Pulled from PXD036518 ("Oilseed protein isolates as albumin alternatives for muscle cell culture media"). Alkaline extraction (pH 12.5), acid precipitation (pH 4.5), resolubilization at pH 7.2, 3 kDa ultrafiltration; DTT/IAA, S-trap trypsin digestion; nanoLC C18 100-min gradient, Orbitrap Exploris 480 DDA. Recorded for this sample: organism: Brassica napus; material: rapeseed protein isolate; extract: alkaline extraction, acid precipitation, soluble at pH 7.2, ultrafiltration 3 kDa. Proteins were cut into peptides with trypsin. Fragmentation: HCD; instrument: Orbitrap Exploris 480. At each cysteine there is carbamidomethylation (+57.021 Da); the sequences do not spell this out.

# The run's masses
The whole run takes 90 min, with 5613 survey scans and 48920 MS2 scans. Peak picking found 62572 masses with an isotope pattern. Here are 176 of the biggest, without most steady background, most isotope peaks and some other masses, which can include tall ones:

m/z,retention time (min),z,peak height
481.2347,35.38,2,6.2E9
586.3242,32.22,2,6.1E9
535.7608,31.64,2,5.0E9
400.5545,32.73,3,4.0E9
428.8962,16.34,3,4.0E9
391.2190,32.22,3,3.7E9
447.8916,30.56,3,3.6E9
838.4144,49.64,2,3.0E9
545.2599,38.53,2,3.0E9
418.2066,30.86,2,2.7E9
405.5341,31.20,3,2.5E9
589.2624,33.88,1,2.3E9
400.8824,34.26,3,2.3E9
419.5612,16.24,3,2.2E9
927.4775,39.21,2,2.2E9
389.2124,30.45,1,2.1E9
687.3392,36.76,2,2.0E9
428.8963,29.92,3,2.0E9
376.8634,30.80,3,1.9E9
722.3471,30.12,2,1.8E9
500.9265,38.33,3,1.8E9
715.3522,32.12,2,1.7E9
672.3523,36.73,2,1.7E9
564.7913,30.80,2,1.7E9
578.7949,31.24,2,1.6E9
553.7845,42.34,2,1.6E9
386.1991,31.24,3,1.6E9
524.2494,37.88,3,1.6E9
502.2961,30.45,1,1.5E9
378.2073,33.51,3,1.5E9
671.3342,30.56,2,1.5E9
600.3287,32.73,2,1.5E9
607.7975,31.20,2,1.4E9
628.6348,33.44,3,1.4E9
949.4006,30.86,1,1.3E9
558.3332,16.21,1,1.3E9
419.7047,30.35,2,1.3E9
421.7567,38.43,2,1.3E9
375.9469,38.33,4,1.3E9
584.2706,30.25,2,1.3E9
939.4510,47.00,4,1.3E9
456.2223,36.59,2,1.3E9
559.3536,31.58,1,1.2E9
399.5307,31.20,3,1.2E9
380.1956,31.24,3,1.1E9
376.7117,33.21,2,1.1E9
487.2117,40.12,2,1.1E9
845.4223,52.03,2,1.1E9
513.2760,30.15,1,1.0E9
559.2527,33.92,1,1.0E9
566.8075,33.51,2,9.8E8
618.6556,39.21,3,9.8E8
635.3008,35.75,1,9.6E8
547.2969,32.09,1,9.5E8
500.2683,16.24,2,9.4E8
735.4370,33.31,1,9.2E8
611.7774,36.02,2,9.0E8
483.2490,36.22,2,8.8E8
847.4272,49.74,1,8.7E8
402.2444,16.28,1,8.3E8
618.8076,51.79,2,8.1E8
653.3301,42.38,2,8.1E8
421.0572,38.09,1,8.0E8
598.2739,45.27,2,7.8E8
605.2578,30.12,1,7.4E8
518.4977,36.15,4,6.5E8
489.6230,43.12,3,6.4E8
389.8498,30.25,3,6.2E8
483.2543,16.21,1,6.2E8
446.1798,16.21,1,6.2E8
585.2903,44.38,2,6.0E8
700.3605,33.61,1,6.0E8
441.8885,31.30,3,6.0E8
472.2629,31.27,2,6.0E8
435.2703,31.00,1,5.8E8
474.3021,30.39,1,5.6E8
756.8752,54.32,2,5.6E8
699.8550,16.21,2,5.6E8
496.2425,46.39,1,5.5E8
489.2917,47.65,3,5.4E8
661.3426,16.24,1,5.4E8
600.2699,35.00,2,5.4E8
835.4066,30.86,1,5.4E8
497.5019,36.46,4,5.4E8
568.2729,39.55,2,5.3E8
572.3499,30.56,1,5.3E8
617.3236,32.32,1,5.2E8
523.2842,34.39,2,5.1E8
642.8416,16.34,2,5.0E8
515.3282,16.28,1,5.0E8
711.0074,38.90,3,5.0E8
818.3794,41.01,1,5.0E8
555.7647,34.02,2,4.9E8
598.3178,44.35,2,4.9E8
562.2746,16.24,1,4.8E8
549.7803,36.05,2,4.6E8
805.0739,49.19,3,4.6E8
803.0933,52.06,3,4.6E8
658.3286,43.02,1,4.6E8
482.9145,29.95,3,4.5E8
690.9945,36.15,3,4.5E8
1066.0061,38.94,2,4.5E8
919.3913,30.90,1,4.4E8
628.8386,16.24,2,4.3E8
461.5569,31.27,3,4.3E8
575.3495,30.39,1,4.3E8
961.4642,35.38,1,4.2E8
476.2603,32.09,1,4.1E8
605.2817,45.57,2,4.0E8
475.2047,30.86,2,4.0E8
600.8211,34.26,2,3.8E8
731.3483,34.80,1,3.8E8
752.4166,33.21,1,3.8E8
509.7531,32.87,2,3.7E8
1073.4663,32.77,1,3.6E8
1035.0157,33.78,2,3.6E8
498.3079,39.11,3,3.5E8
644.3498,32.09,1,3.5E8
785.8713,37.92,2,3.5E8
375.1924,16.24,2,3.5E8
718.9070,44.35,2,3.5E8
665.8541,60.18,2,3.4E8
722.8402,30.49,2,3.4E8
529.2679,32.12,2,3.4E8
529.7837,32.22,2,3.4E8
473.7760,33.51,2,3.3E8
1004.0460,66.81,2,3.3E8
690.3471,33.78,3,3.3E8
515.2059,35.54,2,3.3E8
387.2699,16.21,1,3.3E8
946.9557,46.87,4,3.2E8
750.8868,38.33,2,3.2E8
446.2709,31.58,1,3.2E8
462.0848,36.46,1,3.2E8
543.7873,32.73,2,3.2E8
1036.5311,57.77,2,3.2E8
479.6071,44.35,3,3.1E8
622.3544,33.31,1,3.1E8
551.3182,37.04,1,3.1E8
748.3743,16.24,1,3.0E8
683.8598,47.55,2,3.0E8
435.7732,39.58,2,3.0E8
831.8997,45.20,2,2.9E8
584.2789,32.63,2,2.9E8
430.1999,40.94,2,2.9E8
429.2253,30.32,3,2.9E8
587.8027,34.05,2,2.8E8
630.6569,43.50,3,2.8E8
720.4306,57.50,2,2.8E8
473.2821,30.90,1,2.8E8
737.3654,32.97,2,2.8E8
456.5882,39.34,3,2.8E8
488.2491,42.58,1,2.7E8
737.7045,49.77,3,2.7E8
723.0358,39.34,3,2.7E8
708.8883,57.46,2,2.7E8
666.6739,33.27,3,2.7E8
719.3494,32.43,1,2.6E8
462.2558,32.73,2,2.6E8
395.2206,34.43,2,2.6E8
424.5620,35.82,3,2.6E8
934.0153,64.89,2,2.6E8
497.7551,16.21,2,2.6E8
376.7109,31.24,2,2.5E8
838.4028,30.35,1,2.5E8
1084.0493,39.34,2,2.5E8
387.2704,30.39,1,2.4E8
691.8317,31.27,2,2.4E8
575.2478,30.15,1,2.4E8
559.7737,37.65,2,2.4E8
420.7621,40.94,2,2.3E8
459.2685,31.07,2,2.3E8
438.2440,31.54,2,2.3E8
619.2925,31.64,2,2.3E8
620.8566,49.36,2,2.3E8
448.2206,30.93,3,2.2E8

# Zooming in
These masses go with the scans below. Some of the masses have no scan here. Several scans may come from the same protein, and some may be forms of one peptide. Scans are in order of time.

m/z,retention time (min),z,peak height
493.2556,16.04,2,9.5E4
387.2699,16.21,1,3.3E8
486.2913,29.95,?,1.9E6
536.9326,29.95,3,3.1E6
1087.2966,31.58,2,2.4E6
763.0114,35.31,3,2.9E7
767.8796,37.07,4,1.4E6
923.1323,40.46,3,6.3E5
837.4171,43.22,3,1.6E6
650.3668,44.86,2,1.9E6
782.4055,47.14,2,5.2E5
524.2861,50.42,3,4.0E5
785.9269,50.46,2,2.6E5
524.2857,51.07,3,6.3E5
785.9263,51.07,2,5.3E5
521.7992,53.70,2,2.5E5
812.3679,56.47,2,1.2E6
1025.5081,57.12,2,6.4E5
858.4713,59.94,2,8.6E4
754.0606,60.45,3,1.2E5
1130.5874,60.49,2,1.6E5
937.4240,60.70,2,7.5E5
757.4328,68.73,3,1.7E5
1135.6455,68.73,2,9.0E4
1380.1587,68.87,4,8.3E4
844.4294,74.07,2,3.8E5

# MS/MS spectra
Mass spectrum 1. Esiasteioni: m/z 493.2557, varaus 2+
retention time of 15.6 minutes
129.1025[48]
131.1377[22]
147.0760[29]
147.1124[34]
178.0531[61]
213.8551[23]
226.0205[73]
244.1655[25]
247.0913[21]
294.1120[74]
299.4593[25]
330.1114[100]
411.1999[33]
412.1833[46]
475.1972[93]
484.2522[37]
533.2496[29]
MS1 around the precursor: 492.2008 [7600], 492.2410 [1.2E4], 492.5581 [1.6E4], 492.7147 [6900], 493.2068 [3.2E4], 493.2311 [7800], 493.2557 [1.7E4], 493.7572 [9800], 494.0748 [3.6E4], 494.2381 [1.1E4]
Proposed peptide: none found

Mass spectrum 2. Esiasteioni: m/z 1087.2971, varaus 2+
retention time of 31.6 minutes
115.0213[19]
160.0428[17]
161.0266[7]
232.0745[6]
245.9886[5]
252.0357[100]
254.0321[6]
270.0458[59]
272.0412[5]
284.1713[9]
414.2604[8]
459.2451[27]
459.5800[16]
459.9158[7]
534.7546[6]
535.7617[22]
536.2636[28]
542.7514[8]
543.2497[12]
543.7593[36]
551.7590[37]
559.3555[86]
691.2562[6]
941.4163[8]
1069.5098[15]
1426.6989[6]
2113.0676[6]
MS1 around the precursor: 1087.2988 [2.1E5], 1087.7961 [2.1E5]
Proposed peptide: unknown

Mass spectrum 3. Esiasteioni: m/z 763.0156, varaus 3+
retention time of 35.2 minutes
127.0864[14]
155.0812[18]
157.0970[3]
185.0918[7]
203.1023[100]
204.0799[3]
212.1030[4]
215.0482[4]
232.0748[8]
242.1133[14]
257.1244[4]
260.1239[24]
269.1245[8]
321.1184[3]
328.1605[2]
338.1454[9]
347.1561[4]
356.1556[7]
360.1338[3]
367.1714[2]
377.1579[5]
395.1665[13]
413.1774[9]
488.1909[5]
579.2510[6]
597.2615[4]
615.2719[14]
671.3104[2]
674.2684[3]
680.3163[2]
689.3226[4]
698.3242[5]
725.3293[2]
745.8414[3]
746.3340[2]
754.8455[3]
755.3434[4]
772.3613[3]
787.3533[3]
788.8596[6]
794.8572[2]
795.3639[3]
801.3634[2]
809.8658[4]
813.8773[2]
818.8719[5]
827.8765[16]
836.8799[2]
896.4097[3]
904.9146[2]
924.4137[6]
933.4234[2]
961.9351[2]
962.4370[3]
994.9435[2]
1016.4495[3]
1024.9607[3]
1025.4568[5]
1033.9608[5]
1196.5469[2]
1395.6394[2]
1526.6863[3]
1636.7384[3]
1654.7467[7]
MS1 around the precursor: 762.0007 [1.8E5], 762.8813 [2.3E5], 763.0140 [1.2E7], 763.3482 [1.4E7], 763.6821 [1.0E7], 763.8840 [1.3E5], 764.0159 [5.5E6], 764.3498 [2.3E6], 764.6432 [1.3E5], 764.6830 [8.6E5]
Proposed peptide: no peptide assigned

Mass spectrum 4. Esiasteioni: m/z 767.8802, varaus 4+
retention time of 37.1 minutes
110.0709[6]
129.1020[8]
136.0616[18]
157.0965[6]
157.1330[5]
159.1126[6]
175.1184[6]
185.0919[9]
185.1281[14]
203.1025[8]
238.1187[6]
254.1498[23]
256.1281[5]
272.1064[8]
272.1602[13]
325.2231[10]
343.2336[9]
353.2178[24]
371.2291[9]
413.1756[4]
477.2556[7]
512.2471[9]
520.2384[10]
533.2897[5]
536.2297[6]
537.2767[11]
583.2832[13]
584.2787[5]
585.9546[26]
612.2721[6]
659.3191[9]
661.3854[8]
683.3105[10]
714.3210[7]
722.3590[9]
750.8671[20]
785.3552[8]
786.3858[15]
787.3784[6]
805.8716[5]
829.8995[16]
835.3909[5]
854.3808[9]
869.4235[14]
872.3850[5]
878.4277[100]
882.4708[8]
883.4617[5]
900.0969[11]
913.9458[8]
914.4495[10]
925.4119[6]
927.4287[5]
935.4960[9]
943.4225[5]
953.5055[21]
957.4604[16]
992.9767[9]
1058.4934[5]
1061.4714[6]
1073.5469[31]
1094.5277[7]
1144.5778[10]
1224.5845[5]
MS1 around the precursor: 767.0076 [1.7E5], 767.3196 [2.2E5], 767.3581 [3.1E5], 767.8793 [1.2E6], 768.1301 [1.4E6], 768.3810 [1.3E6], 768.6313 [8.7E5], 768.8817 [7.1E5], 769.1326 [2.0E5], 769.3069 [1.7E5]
Proposed peptide: LASVPSGGGGVAMASAPSAGGGGGAAPAEDKKEEK
Posterior probability: 99%
Annotation:
129.1020 y1-H2O
157.0965 internal GV
157.1330 a2
185.0919 internal PS
185.1281 b2
203.1025 y3(2+)
238.1187 internal SAP-H2O
254.1498 b3-H2O
256.1281 internal SAP
272.1602 b3
343.2336 a4
353.2178 b4-H2O
371.2291 b4
413.1756 internal PSGGGG
533.2897 y4
537.2767 y9(2+)
585.9546 y19(3+)
661.3854 y5
722.3590 y15(2+)
750.8671 y16(2+)
786.3858 y17(2+)
829.8995 y18(2+)
869.4235 y19-H2O(2+)
878.4277 y19(2+)
882.4708 b11
900.0969 y31(3+)
913.9458 y20(2+)
914.4495 y20(2+) isotope
935.4960 b12-H2O
953.5055 b12
957.4604 y21(2+)
992.9767 y22(2+)
1058.4934 y23(2+)
1073.5469 y9
1144.5778 y10

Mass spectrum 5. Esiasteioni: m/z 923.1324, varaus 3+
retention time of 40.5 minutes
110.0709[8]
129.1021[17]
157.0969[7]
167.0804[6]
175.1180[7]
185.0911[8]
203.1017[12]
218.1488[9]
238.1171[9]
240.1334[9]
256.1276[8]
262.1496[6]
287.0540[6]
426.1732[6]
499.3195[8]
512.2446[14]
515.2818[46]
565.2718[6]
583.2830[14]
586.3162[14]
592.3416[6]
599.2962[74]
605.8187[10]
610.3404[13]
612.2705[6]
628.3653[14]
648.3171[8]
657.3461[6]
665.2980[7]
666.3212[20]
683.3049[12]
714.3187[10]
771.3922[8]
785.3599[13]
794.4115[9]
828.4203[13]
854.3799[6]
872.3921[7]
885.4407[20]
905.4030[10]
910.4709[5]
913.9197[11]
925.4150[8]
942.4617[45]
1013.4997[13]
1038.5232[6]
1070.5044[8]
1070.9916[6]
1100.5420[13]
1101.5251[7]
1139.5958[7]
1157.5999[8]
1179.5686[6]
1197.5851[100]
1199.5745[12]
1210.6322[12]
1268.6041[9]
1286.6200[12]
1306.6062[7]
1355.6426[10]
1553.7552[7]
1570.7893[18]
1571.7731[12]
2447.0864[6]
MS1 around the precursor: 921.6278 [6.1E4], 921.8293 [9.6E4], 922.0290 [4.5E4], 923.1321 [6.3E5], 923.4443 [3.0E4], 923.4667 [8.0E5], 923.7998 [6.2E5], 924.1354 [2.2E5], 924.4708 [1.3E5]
Proposed peptide: EKLASVPSGGGGVAMASAPSAGGGGGAAPAEAK
Posterior probability: 99%
Annotation:
129.1021 y1-H2O
157.0969 internal GV
167.0804 internal PS-H2O
185.0911 internal PS
218.1488 y2
238.1171 internal SAP-H2O
240.1334 b2-H2O
256.1276 internal SAP
515.2818 y5
586.3162 y6
599.2962 y15(2+)
605.8187 b14(2+)
628.3653 b6
657.3461 y7
771.3922 y9
828.4203 y10
885.4407 y11
942.4617 y12
1013.4997 y13
1070.5044 y27(2+)
1100.5420 y14
1139.5958 b13
1179.5686 y15-H2O
1197.5851 y15
1210.6322 b14
1268.6041 y16
1355.6426 y17
1553.7552 b18-NH3
1570.7893 b18

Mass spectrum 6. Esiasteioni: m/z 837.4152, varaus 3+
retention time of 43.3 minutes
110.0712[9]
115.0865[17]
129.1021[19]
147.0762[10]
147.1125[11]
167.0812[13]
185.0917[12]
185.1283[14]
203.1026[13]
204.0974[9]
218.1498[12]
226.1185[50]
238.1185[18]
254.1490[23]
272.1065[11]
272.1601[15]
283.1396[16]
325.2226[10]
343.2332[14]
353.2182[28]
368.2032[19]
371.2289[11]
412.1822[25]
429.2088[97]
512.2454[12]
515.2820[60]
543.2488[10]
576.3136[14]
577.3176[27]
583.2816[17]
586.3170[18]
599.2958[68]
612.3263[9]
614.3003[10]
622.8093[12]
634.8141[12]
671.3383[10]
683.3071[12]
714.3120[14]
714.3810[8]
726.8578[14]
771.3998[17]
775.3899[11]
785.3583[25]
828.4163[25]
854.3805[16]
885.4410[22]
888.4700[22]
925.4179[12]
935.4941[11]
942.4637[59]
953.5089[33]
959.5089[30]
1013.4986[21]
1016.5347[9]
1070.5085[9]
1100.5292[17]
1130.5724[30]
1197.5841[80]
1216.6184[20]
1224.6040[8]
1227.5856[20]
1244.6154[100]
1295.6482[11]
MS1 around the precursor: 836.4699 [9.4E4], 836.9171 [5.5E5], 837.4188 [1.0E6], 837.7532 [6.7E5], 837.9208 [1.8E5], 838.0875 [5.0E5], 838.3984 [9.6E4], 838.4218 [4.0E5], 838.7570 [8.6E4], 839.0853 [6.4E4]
Compared with scan 5, this peptide measures about 257.15 Da lighter. Shared peaks include that scan's y10, y11, y12, y13, y14, y15, y15(2+) and y27(2+).
Proposed peptide: LASVPSGGGGVAMASAPSAGGGGGAAPAEAK
Posterior probability: 99%
Annotation:
129.1021 y1-H2O
147.1125 y1
167.0812 internal PS-H2O
185.0917 internal PS
185.1283 b2
218.1498 y2
254.1490 b3-H2O
272.1601 b3
343.2332 a4
353.2182 b4-H2O
371.2289 b4
515.2820 y5
586.3170 y6
599.2958 y15(2+)
634.8141 y16(2+)
714.3810 y8
771.3998 y9
828.4163 y10
885.4410 y11
935.4941 b12-H2O
942.4637 y12
953.5089 b12
1013.4986 y13
1070.5085 y27(2+)
1100.5292 y14
1197.5841 y15
1224.6040 b15-H2O
1295.6482 b16-H2O

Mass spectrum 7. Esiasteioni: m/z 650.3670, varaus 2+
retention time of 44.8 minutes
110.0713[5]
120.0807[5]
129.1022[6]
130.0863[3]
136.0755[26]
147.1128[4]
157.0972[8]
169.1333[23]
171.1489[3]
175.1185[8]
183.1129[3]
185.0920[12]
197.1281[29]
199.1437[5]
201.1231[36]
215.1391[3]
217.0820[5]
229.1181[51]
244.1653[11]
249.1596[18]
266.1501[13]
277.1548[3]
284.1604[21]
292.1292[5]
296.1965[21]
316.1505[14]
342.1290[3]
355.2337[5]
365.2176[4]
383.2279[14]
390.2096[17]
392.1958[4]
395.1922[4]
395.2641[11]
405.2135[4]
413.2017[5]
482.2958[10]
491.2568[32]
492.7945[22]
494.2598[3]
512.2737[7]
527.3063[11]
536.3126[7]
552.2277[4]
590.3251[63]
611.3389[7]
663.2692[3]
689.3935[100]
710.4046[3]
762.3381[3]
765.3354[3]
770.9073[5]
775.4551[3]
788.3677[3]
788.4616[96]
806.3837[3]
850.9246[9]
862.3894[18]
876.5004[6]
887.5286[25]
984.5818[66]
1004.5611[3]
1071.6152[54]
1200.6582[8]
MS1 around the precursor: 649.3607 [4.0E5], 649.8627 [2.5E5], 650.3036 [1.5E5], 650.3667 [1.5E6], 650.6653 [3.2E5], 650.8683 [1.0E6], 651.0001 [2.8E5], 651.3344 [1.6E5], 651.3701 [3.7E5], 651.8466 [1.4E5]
Proposed peptide: VESPVVVVTGASR
Posterior probability: 99%
Annotation:
157.0972 internal SP-CO
169.1333 internal PV-CO
171.1489 internal VV-CO
175.1185 y1
185.0920 internal SP
197.1281 internal PV
199.1437 internal VV
201.1231 a2
217.0820 internal ES
229.1181 b2
266.1501 internal SPV-H2O
284.1604 internal SPV
296.1965 internal PVV
316.1505 b3
383.2279 internal SPVV
390.2096 y4
395.1922 b4-H2O
395.2641 internal PVVV
413.2017 b4
491.2568 y5
492.7945 y10(2+)
494.2598 b5-H2O
512.2737 b5
527.3063 y11-H2O(2+)
536.3126 y11(2+)
590.3251 y6
611.3389 b6
689.3935 y7
710.4046 b7
788.4616 y8
887.5286 y9
984.5818 y10
1071.6152 y11
1200.6582 y12

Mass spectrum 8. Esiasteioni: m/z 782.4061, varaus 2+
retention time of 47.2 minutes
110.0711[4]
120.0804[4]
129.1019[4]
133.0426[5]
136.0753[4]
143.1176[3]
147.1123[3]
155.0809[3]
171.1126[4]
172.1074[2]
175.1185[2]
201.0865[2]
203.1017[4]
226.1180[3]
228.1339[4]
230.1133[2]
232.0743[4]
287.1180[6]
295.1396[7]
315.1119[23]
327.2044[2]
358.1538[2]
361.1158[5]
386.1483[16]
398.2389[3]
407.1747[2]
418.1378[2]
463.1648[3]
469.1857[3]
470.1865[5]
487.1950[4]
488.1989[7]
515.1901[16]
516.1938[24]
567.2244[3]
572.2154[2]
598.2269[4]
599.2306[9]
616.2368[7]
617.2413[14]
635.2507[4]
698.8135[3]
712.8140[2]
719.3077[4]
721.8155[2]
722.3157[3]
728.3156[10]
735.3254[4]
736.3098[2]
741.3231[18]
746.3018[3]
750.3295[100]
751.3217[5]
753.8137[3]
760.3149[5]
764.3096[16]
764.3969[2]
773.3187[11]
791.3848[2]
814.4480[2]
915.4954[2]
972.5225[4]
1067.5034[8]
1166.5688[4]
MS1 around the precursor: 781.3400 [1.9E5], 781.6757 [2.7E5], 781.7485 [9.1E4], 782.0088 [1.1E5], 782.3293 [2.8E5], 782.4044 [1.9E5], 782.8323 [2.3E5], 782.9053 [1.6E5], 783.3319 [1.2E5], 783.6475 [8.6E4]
Proposed peptide: AVVQVFEGTSGIDNK
Posterior probability: 55%
Annotation:
120.0804 immonium F
129.1019 y1-H2O
143.1176 a2
147.1123 y1
171.1126 b2
398.2389 b4
791.3848 y8
1067.5034 y10
1166.5688 y11

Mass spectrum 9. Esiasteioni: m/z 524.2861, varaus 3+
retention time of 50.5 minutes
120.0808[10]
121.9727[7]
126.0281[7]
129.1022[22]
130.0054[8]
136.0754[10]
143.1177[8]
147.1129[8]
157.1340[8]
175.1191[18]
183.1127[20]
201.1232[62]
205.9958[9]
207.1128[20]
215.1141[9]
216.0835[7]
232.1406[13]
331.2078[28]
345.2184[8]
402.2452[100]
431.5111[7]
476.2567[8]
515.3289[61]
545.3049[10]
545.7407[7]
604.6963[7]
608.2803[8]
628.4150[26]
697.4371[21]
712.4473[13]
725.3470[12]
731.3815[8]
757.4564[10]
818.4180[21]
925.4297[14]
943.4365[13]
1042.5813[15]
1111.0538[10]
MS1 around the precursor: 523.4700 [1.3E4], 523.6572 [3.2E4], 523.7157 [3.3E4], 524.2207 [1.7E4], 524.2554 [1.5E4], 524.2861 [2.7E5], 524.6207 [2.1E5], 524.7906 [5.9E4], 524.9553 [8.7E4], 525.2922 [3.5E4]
Proposed peptide: EVN[Deamidated]GKDVAELIAVGR
Posterior probability: 90%
Annotation:
175.1191 y1
201.1232 a2
215.1141 y2-NH3
232.1406 y2
331.2078 y3
402.2452 y4
515.3289 y5
628.4150 y6
725.3470 b7-H2O
757.4564 y7
925.4297 b9-H2O
943.4365 b9
1042.5813 y10

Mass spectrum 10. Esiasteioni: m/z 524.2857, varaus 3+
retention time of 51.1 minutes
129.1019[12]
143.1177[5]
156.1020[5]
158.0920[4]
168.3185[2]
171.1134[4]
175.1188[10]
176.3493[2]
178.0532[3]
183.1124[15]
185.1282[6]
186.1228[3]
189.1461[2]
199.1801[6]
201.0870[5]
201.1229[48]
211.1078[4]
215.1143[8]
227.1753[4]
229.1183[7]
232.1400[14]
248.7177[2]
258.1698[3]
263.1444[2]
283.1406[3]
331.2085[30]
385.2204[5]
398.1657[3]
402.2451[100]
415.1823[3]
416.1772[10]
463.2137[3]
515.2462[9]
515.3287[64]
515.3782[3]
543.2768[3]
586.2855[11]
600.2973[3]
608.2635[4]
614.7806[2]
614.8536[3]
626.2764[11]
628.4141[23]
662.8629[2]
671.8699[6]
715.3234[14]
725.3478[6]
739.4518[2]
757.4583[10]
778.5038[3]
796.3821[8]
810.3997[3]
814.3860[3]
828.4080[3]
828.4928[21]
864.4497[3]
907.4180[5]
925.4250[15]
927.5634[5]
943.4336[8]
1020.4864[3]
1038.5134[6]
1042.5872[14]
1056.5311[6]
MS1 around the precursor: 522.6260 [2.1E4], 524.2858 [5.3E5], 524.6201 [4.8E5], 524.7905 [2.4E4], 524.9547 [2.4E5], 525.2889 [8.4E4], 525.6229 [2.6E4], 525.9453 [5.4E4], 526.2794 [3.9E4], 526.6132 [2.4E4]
Same precursor as scan 9. Recurring here: scan 9's y1, y2, y3, y4, y5, y6, y7 and y10.
Proposed peptide: EVN[Deamidated]GKDVAELIAVGR
Posterior probability: 85%
Annotation:
143.1177 internal VA-CO
158.0920 y1-NH3
171.1134 internal VA
175.1188 y1
185.1282 internal IA
186.1228 internal GK
199.1801 internal LI-CO
201.0870 internal AE
201.1229 a2
211.1078 b2-H2O
215.1143 y2-NH3
227.1753 internal LI
229.1183 b2
232.1400 y2
258.1698 y5(2+)
331.2085 y3
385.2204 y4-NH3
402.2451 y4
415.1823 internal DVAE
416.1772 internal N[Deamidated]GKD
463.2137 b9-H2O(2+)
515.3287 y5
626.2764 b6-H2O
628.4141 y6
662.8629 y13-H2O(2+)
671.8699 y13(2+)
725.3478 b7-H2O
739.4518 y7-H2O
757.4583 y7
796.3821 b8-H2O
814.3860 b8
828.4928 y8
925.4250 b9-H2O
927.5634 y9
943.4336 b9
1038.5134 b10-H2O
1042.5872 y10

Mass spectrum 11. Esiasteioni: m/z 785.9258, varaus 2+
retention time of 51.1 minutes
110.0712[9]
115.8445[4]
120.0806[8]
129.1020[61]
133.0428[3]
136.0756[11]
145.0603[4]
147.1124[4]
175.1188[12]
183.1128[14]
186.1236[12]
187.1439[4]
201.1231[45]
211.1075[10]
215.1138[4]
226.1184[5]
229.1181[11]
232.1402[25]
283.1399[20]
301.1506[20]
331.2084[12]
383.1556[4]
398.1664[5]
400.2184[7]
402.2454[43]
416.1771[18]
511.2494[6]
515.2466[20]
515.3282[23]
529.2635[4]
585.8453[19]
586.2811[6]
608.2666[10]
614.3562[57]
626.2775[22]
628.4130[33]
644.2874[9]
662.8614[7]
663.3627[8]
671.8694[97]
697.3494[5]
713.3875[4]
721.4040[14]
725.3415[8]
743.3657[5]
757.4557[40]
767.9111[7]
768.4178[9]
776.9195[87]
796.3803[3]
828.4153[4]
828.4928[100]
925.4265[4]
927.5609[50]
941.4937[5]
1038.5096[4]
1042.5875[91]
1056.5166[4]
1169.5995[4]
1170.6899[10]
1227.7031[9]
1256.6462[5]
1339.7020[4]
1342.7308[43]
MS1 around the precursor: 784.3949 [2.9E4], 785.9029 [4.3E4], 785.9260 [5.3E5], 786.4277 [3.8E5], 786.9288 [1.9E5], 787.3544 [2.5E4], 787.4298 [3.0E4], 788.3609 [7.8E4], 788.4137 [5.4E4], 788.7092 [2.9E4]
Same neutral mass as scan 9, in a different charge state. The peaks in common include that scan's y1, y2, y3, y4, y5, y6, y7 and y10.
Proposed peptide: EVN[Deamidated]GKDVAELIAVGR
Posterior probability: 99%
Annotation:
175.1188 y1
186.1236 internal GK
201.1231 a2
211.1075 b2-H2O
215.1138 y2-NH3
229.1181 b2
232.1402 y2
301.1506 internal N[Deamidated]GK
331.2084 y3
383.1556 b4-H2O
400.2184 internal VN[Deamidated]GK
402.2454 y4
416.1771 internal N[Deamidated]GKD
511.2494 b5-H2O
515.3282 y5
529.2635 b5
585.8453 y11(2+)
614.3562 y12(2+)
626.2775 b6-H2O
628.4130 y6
644.2874 b6
662.8614 y13-H2O(2+)
663.3627 y13-H2O(2+) isotope
671.8694 y13(2+)
721.4040 y14(2+)
725.3415 b7-H2O
757.4557 y7
776.9195 p-H2O(2+)
796.3803 b8-H2O
828.4928 y8
925.4265 b9-H2O
927.5609 y9
1038.5096 b10-H2O
1042.5875 y10
1056.5166 b10
1169.5995 b11
1170.6899 y11
1227.7031 y12
1339.7020 b13
1342.7308 y13

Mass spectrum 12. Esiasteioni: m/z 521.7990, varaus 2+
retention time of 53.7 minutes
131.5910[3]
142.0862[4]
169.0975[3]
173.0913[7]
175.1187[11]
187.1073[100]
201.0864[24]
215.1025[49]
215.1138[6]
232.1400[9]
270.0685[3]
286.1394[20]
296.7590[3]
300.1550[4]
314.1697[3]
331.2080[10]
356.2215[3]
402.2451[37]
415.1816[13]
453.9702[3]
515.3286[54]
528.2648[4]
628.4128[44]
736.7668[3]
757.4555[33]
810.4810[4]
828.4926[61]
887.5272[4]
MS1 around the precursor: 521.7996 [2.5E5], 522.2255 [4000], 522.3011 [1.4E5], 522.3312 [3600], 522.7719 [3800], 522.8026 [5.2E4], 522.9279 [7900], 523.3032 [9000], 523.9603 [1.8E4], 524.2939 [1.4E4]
Relative to scan 10, this peptide measures about 528.25 Da lighter. The peaks in common include that scan's y1, y2, y3, y4, y5, y6, y7 and y8. Moved by the same mass: that scan's b8 to 286.1394 (b3 here), b9 to 415.1816 (b4 here).
Proposed peptide: DVAELIAVGR
Posterior probability: 99%
Annotation:
173.0913 internal AE-CO
175.1187 y1
187.1073 a2
201.0864 internal AE
215.1025 b2
215.1138 y2-NH3
232.1400 y2
286.1394 b3
300.1550 internal VAE
314.1697 internal AEL
331.2080 y3
402.2451 y4
415.1816 b4
515.3286 y5
528.2648 b5
628.4128 y6
757.4555 y7
810.4810 y8-H2O
828.4926 y8

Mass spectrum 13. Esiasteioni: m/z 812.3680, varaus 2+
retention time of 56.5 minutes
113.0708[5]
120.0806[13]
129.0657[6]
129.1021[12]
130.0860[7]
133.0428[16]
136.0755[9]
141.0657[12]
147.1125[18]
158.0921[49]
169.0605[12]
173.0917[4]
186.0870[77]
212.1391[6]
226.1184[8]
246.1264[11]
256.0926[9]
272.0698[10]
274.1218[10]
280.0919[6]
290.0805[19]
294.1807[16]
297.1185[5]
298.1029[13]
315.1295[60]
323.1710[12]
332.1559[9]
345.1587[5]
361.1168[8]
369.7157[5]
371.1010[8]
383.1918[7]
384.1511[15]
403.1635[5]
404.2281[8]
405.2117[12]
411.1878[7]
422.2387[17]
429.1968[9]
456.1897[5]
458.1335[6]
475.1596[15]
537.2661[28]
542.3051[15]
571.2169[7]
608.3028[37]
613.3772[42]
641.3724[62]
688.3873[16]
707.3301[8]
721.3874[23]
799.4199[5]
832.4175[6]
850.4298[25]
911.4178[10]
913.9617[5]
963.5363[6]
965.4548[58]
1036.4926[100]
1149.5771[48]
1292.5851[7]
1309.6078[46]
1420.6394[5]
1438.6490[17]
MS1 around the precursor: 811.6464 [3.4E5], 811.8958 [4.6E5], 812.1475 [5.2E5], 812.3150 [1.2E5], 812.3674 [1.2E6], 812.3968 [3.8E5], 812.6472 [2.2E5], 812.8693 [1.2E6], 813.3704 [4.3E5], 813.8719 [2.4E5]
Proposed peptide: NAECLADELADQFK
Posterior probability: 99%
Annotation:
120.0806 immonium F
129.1021 y1-H2O
130.0860 y1-NH3
133.0428 immonium C(cam)
147.1125 y1
158.0921 a2
169.0605 b2-NH3
186.0870 b2
246.1264 internal CL-CO
272.0698 internal EC-H2O
274.1218 internal CL
290.0805 internal EC
294.1807 y2
297.1185 b3-H2O
298.1029 b3-NH3
315.1295 b3
345.1587 internal CLA
361.1168 internal AEC
403.1635 internal ECL
404.2281 y3-H2O
405.2117 y3-NH3
422.2387 y3
429.1968 internal LADE
458.1335 b4-NH3
475.1596 b4
537.2661 y4
571.2169 b5-NH3
608.3028 y5
721.3874 y6
832.4175 y7-H2O
850.4298 y7
965.4548 y8
1036.4926 y9
1149.5771 y10
1292.5851 y11-NH3
1309.6078 y11
1420.6394 y12-H2O
1438.6490 y12

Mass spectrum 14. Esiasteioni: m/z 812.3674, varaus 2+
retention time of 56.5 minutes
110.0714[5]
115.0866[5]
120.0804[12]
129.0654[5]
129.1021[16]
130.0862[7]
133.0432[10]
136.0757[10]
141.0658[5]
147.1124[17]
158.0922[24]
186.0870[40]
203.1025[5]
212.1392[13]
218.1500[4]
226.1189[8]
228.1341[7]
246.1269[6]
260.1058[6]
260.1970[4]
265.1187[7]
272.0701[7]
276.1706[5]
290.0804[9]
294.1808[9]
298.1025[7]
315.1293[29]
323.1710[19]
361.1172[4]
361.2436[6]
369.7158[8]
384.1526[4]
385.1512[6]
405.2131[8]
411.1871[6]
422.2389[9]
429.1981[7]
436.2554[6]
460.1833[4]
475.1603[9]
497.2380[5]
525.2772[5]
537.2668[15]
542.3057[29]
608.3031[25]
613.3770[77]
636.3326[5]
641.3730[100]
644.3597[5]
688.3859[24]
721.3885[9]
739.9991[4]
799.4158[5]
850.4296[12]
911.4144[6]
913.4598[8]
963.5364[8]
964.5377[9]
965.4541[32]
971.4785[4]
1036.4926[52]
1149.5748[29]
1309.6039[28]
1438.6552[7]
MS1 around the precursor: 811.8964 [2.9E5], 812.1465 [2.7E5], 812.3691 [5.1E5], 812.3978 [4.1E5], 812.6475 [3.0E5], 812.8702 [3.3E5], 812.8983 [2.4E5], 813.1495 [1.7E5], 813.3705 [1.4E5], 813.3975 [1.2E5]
Same precursor as scan 13 and at about the same time. Shared peaks include that scan's y5, y6, y7, y8, y9, y10, y11 and y12.
Proposed peptide: NAECLADELADQFK
Posterior probability: 99%
Annotation:
120.0804 immonium F
129.1021 y1-H2O
130.0862 y1-NH3
133.0432 immonium C(cam)
147.1124 y1
158.0922 a2
186.0870 b2
272.0701 internal EC-H2O
276.1706 y2-H2O
290.0804 internal EC
294.1808 y2
298.1025 b3-NH3
315.1293 b3
361.1172 internal AEC
405.2131 y3-NH3
422.2389 y3
429.1981 internal LADE
460.1833 internal CLAD
475.1603 b4
537.2668 y4
608.3031 y5
721.3885 y6
850.4296 y7
965.4541 y8
1036.4926 y9
1149.5748 y10
1309.6039 y11
1438.6552 y12

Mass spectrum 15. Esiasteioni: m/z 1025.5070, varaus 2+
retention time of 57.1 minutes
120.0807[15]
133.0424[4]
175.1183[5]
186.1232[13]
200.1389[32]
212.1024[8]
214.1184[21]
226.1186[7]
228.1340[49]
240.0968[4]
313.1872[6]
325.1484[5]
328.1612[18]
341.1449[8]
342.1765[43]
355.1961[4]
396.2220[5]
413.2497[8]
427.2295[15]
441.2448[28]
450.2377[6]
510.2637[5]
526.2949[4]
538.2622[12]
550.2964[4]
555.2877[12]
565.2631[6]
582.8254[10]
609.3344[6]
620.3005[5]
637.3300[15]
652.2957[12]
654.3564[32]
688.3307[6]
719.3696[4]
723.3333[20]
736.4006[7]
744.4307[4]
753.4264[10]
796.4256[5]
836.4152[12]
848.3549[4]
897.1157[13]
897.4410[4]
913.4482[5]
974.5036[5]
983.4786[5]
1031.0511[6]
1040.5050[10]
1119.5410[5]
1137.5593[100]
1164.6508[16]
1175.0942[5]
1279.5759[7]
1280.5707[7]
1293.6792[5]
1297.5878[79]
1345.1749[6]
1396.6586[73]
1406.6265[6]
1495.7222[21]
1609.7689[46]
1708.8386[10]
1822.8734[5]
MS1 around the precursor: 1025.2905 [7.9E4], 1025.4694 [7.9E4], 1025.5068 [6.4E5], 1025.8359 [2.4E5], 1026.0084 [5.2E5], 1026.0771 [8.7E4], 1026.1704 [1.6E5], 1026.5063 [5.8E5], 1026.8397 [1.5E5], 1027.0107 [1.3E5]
Proposed peptide: NINVNVVCPGFIASDMTAK
Posterior probability: 99%
Annotation:
120.0807 immonium F
133.0424 immonium C(cam)
186.1232 internal NV-CO
200.1389 a2
214.1184 internal NV
228.1340 b2
313.1872 internal VNV
325.1484 b3-NH3
328.1612 internal NVN
342.1765 b3
413.2497 a4
427.2295 internal NVNV
441.2448 b4
450.2377 y4
538.2622 b5-NH3
555.2877 b5
565.2631 y5
637.3300 b6-NH3
652.2957 y6
654.3564 b6
723.3333 y7
736.4006 b7-NH3
753.4264 b7
836.4152 y8
913.4482 b8
983.4786 y9
1040.5050 y10
1119.5410 y11-H2O
1137.5593 y11
1279.5759 y12-H2O
1280.5707 y12-NH3
1297.5878 y12
1396.6586 y13
1495.7222 y14
1609.7689 y15
1708.8386 y16
1822.8734 y17

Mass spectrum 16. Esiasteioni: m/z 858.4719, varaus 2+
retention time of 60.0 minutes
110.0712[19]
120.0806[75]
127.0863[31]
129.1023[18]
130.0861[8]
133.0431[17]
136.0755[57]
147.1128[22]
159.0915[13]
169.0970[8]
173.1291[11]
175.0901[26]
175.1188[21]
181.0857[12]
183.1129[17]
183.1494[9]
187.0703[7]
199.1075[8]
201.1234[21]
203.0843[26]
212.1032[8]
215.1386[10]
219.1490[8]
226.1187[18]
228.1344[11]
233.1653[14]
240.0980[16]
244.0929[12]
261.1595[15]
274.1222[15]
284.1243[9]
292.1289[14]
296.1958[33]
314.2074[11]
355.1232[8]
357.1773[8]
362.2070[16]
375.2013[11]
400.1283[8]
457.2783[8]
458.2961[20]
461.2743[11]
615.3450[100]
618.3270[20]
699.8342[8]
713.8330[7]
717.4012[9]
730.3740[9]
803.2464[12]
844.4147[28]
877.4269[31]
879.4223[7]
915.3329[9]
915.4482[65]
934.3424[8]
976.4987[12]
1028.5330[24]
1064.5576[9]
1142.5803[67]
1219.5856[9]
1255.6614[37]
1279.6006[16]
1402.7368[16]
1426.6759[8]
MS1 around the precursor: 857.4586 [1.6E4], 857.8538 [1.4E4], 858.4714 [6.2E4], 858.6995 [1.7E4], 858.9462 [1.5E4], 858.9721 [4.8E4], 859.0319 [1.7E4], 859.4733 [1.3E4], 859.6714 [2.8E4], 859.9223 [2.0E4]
Proposed peptide: VTLFLNLANDPTIER
Posterior probability: 99%
Annotation:
120.0806 immonium F
173.1291 a2
175.1188 y1
183.1129 b2-H2O
199.1075 internal PT
201.1234 b2
215.1386 internal TL
228.1344 internal LN
233.1653 internal LF-CO
261.1595 internal LF
296.1958 b3-H2O
314.2074 b3
362.2070 internal TLF
375.2013 internal FLN
461.2743 b4
615.3450 y5
730.3740 y6
844.4147 y7
915.4482 y8
1028.5330 y9
1142.5803 y10
1255.6614 y11
1402.7368 y12

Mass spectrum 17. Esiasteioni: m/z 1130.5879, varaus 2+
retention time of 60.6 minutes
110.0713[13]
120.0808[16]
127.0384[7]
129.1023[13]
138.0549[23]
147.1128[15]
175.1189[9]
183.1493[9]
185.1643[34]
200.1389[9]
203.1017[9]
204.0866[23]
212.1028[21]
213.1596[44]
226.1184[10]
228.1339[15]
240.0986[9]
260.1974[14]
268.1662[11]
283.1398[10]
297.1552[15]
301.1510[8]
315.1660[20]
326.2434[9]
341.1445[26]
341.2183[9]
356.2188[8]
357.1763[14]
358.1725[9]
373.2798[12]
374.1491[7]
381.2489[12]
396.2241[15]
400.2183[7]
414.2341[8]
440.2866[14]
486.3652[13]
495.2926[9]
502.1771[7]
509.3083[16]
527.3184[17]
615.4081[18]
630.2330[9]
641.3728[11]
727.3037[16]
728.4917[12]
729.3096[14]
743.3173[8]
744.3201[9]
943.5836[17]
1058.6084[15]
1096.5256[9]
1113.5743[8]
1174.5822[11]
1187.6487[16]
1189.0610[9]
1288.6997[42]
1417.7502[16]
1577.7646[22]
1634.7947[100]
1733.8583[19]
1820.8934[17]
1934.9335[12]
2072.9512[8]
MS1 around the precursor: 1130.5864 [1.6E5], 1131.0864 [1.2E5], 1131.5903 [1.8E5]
Proposed peptide: VILNSVGCETEDSQIELLLK
Posterior probability: 99%
Annotation:
129.1023 y1-H2O
147.1128 y1
185.1643 a2
200.1389 internal LN-CO
213.1596 b2
228.1339 internal LN
260.1974 y2
283.1398 internal NSV-H2O
297.1552 internal LNS-H2O
301.1510 internal NSV
315.1660 internal LNS
326.2434 b3
341.2183 internal ILN
356.2188 internal IEL
358.1725 internal NSVG
373.2798 y3
414.2341 internal LNSV
440.2866 b4
486.3652 y4
509.3083 b5-H2O
527.3184 b5
615.4081 y5
728.4917 y6
943.5836 y8
1058.6084 y9
1187.6487 y10
1288.6997 y11
1417.7502 y12
1577.7646 y13
1634.7947 y14
1733.8583 y15
1820.8934 y16
1934.9335 y17

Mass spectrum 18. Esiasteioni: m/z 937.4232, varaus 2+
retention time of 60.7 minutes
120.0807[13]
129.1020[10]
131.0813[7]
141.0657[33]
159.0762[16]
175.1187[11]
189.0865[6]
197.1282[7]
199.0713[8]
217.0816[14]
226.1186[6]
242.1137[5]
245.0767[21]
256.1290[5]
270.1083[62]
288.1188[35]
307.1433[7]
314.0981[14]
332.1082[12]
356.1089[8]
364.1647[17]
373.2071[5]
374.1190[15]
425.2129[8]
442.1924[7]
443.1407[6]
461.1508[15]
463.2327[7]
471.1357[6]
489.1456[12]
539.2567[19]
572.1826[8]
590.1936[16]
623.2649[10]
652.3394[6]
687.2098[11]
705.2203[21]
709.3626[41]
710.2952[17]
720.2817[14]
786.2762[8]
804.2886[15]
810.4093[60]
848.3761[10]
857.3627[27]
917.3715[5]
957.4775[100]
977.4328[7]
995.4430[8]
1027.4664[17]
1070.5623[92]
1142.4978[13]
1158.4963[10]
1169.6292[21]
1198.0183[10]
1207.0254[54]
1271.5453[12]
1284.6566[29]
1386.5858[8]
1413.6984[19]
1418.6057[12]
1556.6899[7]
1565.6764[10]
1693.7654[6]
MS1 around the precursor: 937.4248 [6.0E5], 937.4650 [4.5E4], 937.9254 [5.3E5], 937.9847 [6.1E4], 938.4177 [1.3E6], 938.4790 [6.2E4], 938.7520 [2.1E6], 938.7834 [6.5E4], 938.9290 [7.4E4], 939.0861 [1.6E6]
Proposed peptide: DTDEEDVLFTGINSYR
Posterior probability: 99%
Annotation:
120.0807 immonium F
131.0813 internal TG-CO
141.0657 internal TG-H2O
159.0762 internal TG
175.1187 y1
189.0865 a2
199.0713 b2-H2O
217.0816 b2
245.0767 internal DE
314.0981 b3-H2O
332.1082 b3
356.1089 internal DEE-H2O
374.1190 internal DEE
425.2129 y3
443.1407 b4-H2O
461.1508 b4
489.1456 internal DEED
539.2567 y4
572.1826 b5-H2O
590.1936 b5
652.3394 y5
687.2098 b6-H2O
705.2203 b6
709.3626 y6
786.2762 b7-H2O
804.2886 b7
810.4093 y7
917.3715 b8
957.4775 y8
1070.5623 y9
1169.6292 y10
1284.6566 y11
1413.6984 y12

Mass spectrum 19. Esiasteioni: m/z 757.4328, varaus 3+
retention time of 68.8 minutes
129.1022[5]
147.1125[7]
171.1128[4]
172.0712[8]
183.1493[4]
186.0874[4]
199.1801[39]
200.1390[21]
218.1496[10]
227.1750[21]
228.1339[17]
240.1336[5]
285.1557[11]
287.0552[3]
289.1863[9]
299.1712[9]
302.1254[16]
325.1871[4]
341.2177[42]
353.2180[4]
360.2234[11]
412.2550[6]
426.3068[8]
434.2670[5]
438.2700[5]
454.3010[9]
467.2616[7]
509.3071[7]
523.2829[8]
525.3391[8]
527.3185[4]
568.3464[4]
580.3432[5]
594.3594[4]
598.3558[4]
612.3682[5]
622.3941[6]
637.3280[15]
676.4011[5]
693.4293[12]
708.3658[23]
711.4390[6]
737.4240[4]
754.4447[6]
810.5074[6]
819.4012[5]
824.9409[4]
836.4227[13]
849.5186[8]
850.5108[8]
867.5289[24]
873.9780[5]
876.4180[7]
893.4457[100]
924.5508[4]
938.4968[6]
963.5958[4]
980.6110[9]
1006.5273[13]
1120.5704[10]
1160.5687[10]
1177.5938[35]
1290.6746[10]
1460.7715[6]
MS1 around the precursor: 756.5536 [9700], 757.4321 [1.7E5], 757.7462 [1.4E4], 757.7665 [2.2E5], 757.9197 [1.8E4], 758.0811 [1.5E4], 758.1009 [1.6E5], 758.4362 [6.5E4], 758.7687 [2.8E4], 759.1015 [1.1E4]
Proposed peptide: IINIASVVGLIGNIGQANYAAAK
Posterior probability: 99%
Annotation:
129.1022 y1-H2O
147.1125 y1
171.1128 internal GL
172.0712 internal GN
186.0874 internal GQ
199.1801 a2
200.1390 y2-H2O
218.1496 y2
227.1750 b2
228.1339 internal IN
285.1557 internal IGN
289.1863 y3
299.1712 internal NIA
341.2177 b3
360.2234 y4
412.2550 internal INIA
426.3068 a4
454.3010 b4
523.2829 y5
525.3391 b5
594.3594 b6-H2O
612.3682 b6
637.3280 y6
693.4293 b7-H2O
708.3658 y7
711.4390 b7
810.5074 b8
819.4012 y8-NH3
836.4227 y8
849.5186 b9-H2O
867.5289 b9
876.4180 y9-NH3
893.4457 y9
980.6110 b10
1006.5273 y10
1120.5704 y11
1160.5687 y12-NH3
1177.5938 y12
1290.6746 y13
1460.7715 y15

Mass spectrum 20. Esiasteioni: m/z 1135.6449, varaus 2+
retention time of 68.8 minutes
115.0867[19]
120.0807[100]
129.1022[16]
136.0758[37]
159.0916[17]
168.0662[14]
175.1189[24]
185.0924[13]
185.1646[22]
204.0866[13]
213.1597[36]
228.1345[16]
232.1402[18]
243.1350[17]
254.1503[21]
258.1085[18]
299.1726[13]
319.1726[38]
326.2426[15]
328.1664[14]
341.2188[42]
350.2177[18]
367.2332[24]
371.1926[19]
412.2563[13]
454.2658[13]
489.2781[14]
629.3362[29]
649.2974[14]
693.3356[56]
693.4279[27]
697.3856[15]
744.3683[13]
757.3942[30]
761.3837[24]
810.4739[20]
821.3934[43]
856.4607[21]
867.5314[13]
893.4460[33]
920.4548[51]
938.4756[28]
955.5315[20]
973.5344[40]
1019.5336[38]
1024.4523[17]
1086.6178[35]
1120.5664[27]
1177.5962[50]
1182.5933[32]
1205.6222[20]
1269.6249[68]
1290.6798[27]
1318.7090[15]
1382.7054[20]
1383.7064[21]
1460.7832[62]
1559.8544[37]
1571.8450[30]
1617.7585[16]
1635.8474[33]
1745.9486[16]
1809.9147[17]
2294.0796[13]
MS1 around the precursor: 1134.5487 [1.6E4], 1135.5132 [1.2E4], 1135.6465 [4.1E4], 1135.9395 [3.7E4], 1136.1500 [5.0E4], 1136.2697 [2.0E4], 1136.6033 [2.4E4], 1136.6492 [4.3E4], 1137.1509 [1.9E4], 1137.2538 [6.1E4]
The same neutral mass as scan 19, at another charge and at about the same time. Recurring here: that scan's b3, b9, y9, y11, y12, y13 and y15.
Proposed peptide: IINIASVVGLIGNIGQANYAAAK
Posterior probability: 90%
Annotation:
129.1022 y1-H2O
136.0758 immonium Y
299.1726 internal NIA
341.2188 b3
412.2563 internal INIA
693.4279 b7-H2O
867.5314 b9
893.4460 y9
1120.5664 y11
1177.5962 y12
1290.6798 y13
1460.7832 y15
1559.8544 y16
1745.9486 y18

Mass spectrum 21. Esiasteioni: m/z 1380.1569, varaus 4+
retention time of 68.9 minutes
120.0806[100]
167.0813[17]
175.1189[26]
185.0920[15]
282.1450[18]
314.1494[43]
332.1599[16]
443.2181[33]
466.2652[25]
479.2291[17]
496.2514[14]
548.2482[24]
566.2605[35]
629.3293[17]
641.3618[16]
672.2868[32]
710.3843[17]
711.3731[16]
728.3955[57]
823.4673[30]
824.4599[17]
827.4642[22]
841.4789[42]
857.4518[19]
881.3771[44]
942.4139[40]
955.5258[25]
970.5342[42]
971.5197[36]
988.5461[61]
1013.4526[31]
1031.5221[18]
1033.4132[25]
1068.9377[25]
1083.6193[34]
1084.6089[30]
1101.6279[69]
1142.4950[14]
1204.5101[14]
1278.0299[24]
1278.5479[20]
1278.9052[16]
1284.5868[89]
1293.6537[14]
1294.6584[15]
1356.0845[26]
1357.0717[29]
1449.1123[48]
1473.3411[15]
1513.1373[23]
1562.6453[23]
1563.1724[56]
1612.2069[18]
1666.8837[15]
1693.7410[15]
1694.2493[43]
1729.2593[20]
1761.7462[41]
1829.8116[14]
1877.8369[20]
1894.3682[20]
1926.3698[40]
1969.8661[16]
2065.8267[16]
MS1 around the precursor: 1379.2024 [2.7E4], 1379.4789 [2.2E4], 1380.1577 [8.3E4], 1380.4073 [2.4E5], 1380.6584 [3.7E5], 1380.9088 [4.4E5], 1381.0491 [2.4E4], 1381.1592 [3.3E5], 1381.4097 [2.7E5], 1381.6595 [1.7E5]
Proposed peptide: no reliable match

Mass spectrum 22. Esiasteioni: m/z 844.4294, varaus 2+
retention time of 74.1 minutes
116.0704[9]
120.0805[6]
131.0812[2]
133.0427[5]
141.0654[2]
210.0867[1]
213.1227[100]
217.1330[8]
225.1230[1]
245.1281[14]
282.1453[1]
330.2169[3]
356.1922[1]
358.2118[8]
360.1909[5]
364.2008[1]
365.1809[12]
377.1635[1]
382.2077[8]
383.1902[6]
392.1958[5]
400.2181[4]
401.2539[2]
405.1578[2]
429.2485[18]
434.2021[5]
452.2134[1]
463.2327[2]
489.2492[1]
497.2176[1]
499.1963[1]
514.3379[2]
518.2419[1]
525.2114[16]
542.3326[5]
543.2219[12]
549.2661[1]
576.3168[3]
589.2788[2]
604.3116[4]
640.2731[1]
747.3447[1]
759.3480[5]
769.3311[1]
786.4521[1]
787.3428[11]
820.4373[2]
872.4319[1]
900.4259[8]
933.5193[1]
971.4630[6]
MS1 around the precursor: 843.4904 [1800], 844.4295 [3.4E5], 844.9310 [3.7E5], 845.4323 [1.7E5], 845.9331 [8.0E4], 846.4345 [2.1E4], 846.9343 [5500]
Proposed peptide: ETK[Hex]HLEALEGAATR
Posterior probability: 25%
Could also be: IDYEPPTHRVSFAR (confidence 20%)
More than one peptide fits the precursor and some of the fragments.
Annotation, assuming the first:
604.3116 y6
872.4319 a6
900.4259 b6
971.4630 b7

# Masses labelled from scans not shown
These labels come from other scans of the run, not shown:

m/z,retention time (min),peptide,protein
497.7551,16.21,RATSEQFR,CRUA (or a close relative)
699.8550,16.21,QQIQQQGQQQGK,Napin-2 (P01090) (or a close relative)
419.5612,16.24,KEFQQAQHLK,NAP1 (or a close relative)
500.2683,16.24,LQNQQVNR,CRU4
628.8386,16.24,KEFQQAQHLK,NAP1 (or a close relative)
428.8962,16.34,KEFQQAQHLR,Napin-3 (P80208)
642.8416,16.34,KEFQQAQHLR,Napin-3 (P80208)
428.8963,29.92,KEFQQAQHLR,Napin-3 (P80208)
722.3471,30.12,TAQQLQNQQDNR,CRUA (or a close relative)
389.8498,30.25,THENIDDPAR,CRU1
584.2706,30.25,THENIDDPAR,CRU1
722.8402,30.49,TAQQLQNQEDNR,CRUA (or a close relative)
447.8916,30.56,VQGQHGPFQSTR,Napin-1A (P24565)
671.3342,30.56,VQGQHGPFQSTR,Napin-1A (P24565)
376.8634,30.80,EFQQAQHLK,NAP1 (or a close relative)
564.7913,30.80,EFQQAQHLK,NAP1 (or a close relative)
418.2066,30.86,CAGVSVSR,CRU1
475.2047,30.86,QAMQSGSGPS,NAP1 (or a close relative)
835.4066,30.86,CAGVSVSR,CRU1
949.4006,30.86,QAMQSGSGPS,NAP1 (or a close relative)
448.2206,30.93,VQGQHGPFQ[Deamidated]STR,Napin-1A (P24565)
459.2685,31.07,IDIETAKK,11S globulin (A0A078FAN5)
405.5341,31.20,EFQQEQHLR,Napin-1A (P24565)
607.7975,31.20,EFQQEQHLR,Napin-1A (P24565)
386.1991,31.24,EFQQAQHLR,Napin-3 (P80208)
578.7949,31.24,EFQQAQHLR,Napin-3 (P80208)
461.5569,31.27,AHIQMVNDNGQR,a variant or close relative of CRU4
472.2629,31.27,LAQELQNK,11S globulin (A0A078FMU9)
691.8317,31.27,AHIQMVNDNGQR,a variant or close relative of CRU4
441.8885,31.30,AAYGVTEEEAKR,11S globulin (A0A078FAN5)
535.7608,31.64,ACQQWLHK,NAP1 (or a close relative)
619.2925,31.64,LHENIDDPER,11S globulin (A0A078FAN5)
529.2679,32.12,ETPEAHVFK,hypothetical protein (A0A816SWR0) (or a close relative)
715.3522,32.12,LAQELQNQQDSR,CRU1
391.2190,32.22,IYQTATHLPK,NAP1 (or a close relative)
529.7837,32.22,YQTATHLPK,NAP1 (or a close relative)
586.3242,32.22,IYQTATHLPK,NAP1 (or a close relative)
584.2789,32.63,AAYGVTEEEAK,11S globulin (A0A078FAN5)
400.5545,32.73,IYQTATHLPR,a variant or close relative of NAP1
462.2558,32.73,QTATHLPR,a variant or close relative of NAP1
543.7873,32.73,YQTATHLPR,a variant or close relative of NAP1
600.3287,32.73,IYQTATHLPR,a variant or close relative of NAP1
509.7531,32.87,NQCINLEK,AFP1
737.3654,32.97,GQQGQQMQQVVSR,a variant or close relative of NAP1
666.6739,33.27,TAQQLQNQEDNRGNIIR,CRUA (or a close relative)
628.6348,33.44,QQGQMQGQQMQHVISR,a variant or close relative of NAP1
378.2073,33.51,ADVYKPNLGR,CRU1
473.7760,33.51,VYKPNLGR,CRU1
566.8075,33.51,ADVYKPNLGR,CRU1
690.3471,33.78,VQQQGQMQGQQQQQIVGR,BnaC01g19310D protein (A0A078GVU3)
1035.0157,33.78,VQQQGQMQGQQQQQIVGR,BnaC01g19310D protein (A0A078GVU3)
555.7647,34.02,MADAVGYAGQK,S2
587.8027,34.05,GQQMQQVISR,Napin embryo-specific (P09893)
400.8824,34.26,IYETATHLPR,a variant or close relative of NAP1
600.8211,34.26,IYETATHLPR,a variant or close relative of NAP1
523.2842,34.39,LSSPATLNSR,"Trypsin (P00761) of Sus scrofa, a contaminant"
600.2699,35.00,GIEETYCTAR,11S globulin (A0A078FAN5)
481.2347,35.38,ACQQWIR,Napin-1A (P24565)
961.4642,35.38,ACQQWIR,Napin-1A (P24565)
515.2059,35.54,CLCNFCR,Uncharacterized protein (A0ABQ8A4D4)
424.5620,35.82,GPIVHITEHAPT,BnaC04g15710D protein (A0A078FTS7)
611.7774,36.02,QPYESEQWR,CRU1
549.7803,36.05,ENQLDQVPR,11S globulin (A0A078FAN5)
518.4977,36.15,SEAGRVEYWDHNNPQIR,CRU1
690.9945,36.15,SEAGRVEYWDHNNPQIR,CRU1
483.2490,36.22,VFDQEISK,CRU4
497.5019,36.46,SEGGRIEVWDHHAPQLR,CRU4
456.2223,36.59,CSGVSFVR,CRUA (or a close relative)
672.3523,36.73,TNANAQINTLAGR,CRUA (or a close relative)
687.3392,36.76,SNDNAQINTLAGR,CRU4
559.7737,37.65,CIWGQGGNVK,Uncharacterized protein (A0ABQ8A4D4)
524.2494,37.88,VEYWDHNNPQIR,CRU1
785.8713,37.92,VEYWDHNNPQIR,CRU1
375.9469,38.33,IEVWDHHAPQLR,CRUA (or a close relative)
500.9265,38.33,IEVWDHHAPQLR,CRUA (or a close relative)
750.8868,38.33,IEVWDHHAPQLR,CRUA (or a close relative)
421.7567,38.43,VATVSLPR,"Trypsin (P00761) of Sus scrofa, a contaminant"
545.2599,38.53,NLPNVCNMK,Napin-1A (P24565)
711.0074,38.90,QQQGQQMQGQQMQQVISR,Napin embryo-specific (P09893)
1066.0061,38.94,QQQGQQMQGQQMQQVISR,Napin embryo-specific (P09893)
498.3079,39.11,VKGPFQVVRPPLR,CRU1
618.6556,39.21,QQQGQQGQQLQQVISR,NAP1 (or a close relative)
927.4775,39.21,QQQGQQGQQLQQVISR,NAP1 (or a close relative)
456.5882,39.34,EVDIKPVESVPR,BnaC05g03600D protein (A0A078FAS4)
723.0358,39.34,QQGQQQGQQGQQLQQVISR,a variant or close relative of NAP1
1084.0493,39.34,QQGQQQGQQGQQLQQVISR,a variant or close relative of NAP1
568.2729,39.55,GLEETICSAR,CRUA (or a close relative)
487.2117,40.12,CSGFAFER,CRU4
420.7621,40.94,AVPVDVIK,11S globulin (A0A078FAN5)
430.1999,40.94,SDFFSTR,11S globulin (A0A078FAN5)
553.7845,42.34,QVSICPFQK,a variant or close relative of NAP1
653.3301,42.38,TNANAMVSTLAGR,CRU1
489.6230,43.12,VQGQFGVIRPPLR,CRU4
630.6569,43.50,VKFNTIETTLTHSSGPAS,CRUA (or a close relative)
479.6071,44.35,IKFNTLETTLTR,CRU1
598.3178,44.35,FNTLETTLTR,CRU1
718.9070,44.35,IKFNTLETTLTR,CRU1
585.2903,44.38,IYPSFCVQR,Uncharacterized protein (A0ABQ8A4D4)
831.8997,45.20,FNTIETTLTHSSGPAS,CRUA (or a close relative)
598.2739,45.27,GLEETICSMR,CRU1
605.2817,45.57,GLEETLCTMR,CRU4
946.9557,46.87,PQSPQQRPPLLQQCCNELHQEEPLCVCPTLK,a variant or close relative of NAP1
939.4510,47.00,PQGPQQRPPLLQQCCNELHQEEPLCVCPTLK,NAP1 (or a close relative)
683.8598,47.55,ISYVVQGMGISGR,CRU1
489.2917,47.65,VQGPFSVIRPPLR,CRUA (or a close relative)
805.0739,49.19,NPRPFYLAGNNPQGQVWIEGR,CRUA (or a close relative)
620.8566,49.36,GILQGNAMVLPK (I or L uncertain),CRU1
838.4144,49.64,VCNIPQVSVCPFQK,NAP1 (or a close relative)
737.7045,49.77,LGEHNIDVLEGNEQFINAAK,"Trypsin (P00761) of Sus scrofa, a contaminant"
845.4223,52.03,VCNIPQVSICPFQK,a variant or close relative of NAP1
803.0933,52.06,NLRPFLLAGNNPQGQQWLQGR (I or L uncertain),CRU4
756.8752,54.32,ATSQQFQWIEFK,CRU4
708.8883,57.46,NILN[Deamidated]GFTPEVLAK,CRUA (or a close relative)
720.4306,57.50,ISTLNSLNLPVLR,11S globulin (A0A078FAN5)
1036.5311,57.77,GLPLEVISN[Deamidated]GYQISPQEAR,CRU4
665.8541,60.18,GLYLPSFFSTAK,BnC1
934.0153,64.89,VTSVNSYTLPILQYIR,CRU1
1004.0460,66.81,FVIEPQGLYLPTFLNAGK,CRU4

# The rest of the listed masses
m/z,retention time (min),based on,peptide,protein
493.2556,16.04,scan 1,unknown,-
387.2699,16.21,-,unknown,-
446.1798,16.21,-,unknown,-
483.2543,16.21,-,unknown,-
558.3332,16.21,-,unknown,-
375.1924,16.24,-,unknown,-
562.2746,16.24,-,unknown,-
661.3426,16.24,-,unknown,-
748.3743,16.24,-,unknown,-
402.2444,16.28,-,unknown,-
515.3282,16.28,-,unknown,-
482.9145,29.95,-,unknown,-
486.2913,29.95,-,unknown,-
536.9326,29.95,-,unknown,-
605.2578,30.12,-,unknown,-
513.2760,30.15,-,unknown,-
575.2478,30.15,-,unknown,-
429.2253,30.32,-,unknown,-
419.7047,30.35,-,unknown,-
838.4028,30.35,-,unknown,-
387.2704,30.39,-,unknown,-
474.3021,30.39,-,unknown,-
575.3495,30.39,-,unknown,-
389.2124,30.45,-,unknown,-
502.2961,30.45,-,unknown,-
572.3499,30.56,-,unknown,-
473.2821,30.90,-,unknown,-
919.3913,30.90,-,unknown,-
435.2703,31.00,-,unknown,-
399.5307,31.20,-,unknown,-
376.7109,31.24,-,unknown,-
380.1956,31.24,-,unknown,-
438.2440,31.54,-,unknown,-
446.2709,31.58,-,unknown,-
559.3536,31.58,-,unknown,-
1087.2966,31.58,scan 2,unknown,-
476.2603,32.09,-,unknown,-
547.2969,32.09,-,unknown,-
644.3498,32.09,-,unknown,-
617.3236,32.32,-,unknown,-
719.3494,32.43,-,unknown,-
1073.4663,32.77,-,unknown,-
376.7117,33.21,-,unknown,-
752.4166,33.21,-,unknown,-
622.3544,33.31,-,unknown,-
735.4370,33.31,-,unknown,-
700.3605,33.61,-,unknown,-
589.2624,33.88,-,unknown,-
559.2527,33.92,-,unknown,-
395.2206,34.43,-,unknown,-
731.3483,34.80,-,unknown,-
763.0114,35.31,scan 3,unknown,-
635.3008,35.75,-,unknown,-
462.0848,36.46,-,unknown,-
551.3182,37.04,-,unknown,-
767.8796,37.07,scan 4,LASVPSGGGGVAMASAPSAGGGGGAAPAEDKKEEK,a variant or close relative of BnaA04g15980D protein (A0A078GVP7)
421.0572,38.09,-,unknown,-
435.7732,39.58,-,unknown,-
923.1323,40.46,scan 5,EKLASVPSGGGGVAMASAPSAGGGGGAAPAEAK,BnaA04g15980D protein (A0A078GVP7)
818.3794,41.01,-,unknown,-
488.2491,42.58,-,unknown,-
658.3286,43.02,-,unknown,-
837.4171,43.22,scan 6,LASVPSGGGGVAMASAPSAGGGGGAAPAEAK,BnaA04g15980D protein (A0A078GVP7)
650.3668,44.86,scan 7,VESPVVVVTGASR,gbkr1 (or a close relative)
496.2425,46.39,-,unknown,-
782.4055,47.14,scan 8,AVVQVFEGTSGIDNK (uncertain),"Vacuolar proton pump subunit B (A0ABQ8D078), if the peptide is right"
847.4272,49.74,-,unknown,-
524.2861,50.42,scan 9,EVN[Deamidated]GKDVAELIAVGR,BnaA04g15980D protein (A0A078GVP7)
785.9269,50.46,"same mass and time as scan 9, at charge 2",EVN[Deamidated]GKDVAELIAVGR,BnaA04g15980D protein (A0A078GVP7)
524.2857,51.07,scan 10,EVN[Deamidated]GKDVAELIAVGR,BnaA04g15980D protein (A0A078GVP7)
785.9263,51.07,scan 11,EVN[Deamidated]GKDVAELIAVGR,BnaA04g15980D protein (A0A078GVP7)
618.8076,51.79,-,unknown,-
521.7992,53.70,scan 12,DVAELIAVGR,BnaA04g15980D protein (A0A078GVP7)
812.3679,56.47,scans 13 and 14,NAECLADELADQFK,Ribosomal protein L7/L12 C-terminal domain-containing protein (A0ABQ8DG91)
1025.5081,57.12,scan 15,NINVNVVCPGFIASDMTAK,gbkr1 (or a close relative)
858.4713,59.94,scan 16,VTLFLNLANDPTIER,Vacuolar proton pump subunit B (A0ABQ8D078)
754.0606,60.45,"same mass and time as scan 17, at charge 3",VILNSVGCETEDSQIELLLK,BnaA04g15980D protein (A0A078GVP7)
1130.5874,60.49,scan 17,VILNSVGCETEDSQIELLLK,BnaA04g15980D protein (A0A078GVP7)
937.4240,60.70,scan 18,DTDEEDVLFTGINSYR,Ribosomal protein L7/L12 C-terminal domain-containing protein (A0ABQ8DG91)
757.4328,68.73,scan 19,IINIASVVGLIGNIGQANYAAAK,gbkr1 (or a close relative)
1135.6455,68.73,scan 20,IINIASVVGLIGNIGQANYAAAK,gbkr1 (or a close relative)
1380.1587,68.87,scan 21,unknown,-
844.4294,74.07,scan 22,ETK[Hex]HLEALEGAATR (only a guess),"NAD-dependent epimerase/dehydratase domain-containing protein (A0ABQ8BPU9), if the peptide is right"

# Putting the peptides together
- Scans 4, 5, 6, 9, 10, 11, 12 and 17: 6 peptides of BnaA04g15980D protein (BnaA04g15980D, A0A078GVP7) or of its close relatives.
- Scans 7, 15, 19 and 20: 3 peptides of 3-oxoacyl-[acyl-carrier-protein] reductase 1, chloroplastic (gbkr1, Q93X62). These scans cover residues 75-87, 209-231 and 249-267 of its 320 residues. Each could also come from a close relative.
- Scans 13, 14 and 18: 2 peptides of Ribosomal protein L7/L12 C-terminal domain-containing protein (HID58_020059, A0ABQ8DG91). These scans cover residues 244-259 and 272-285 of its 416 residues.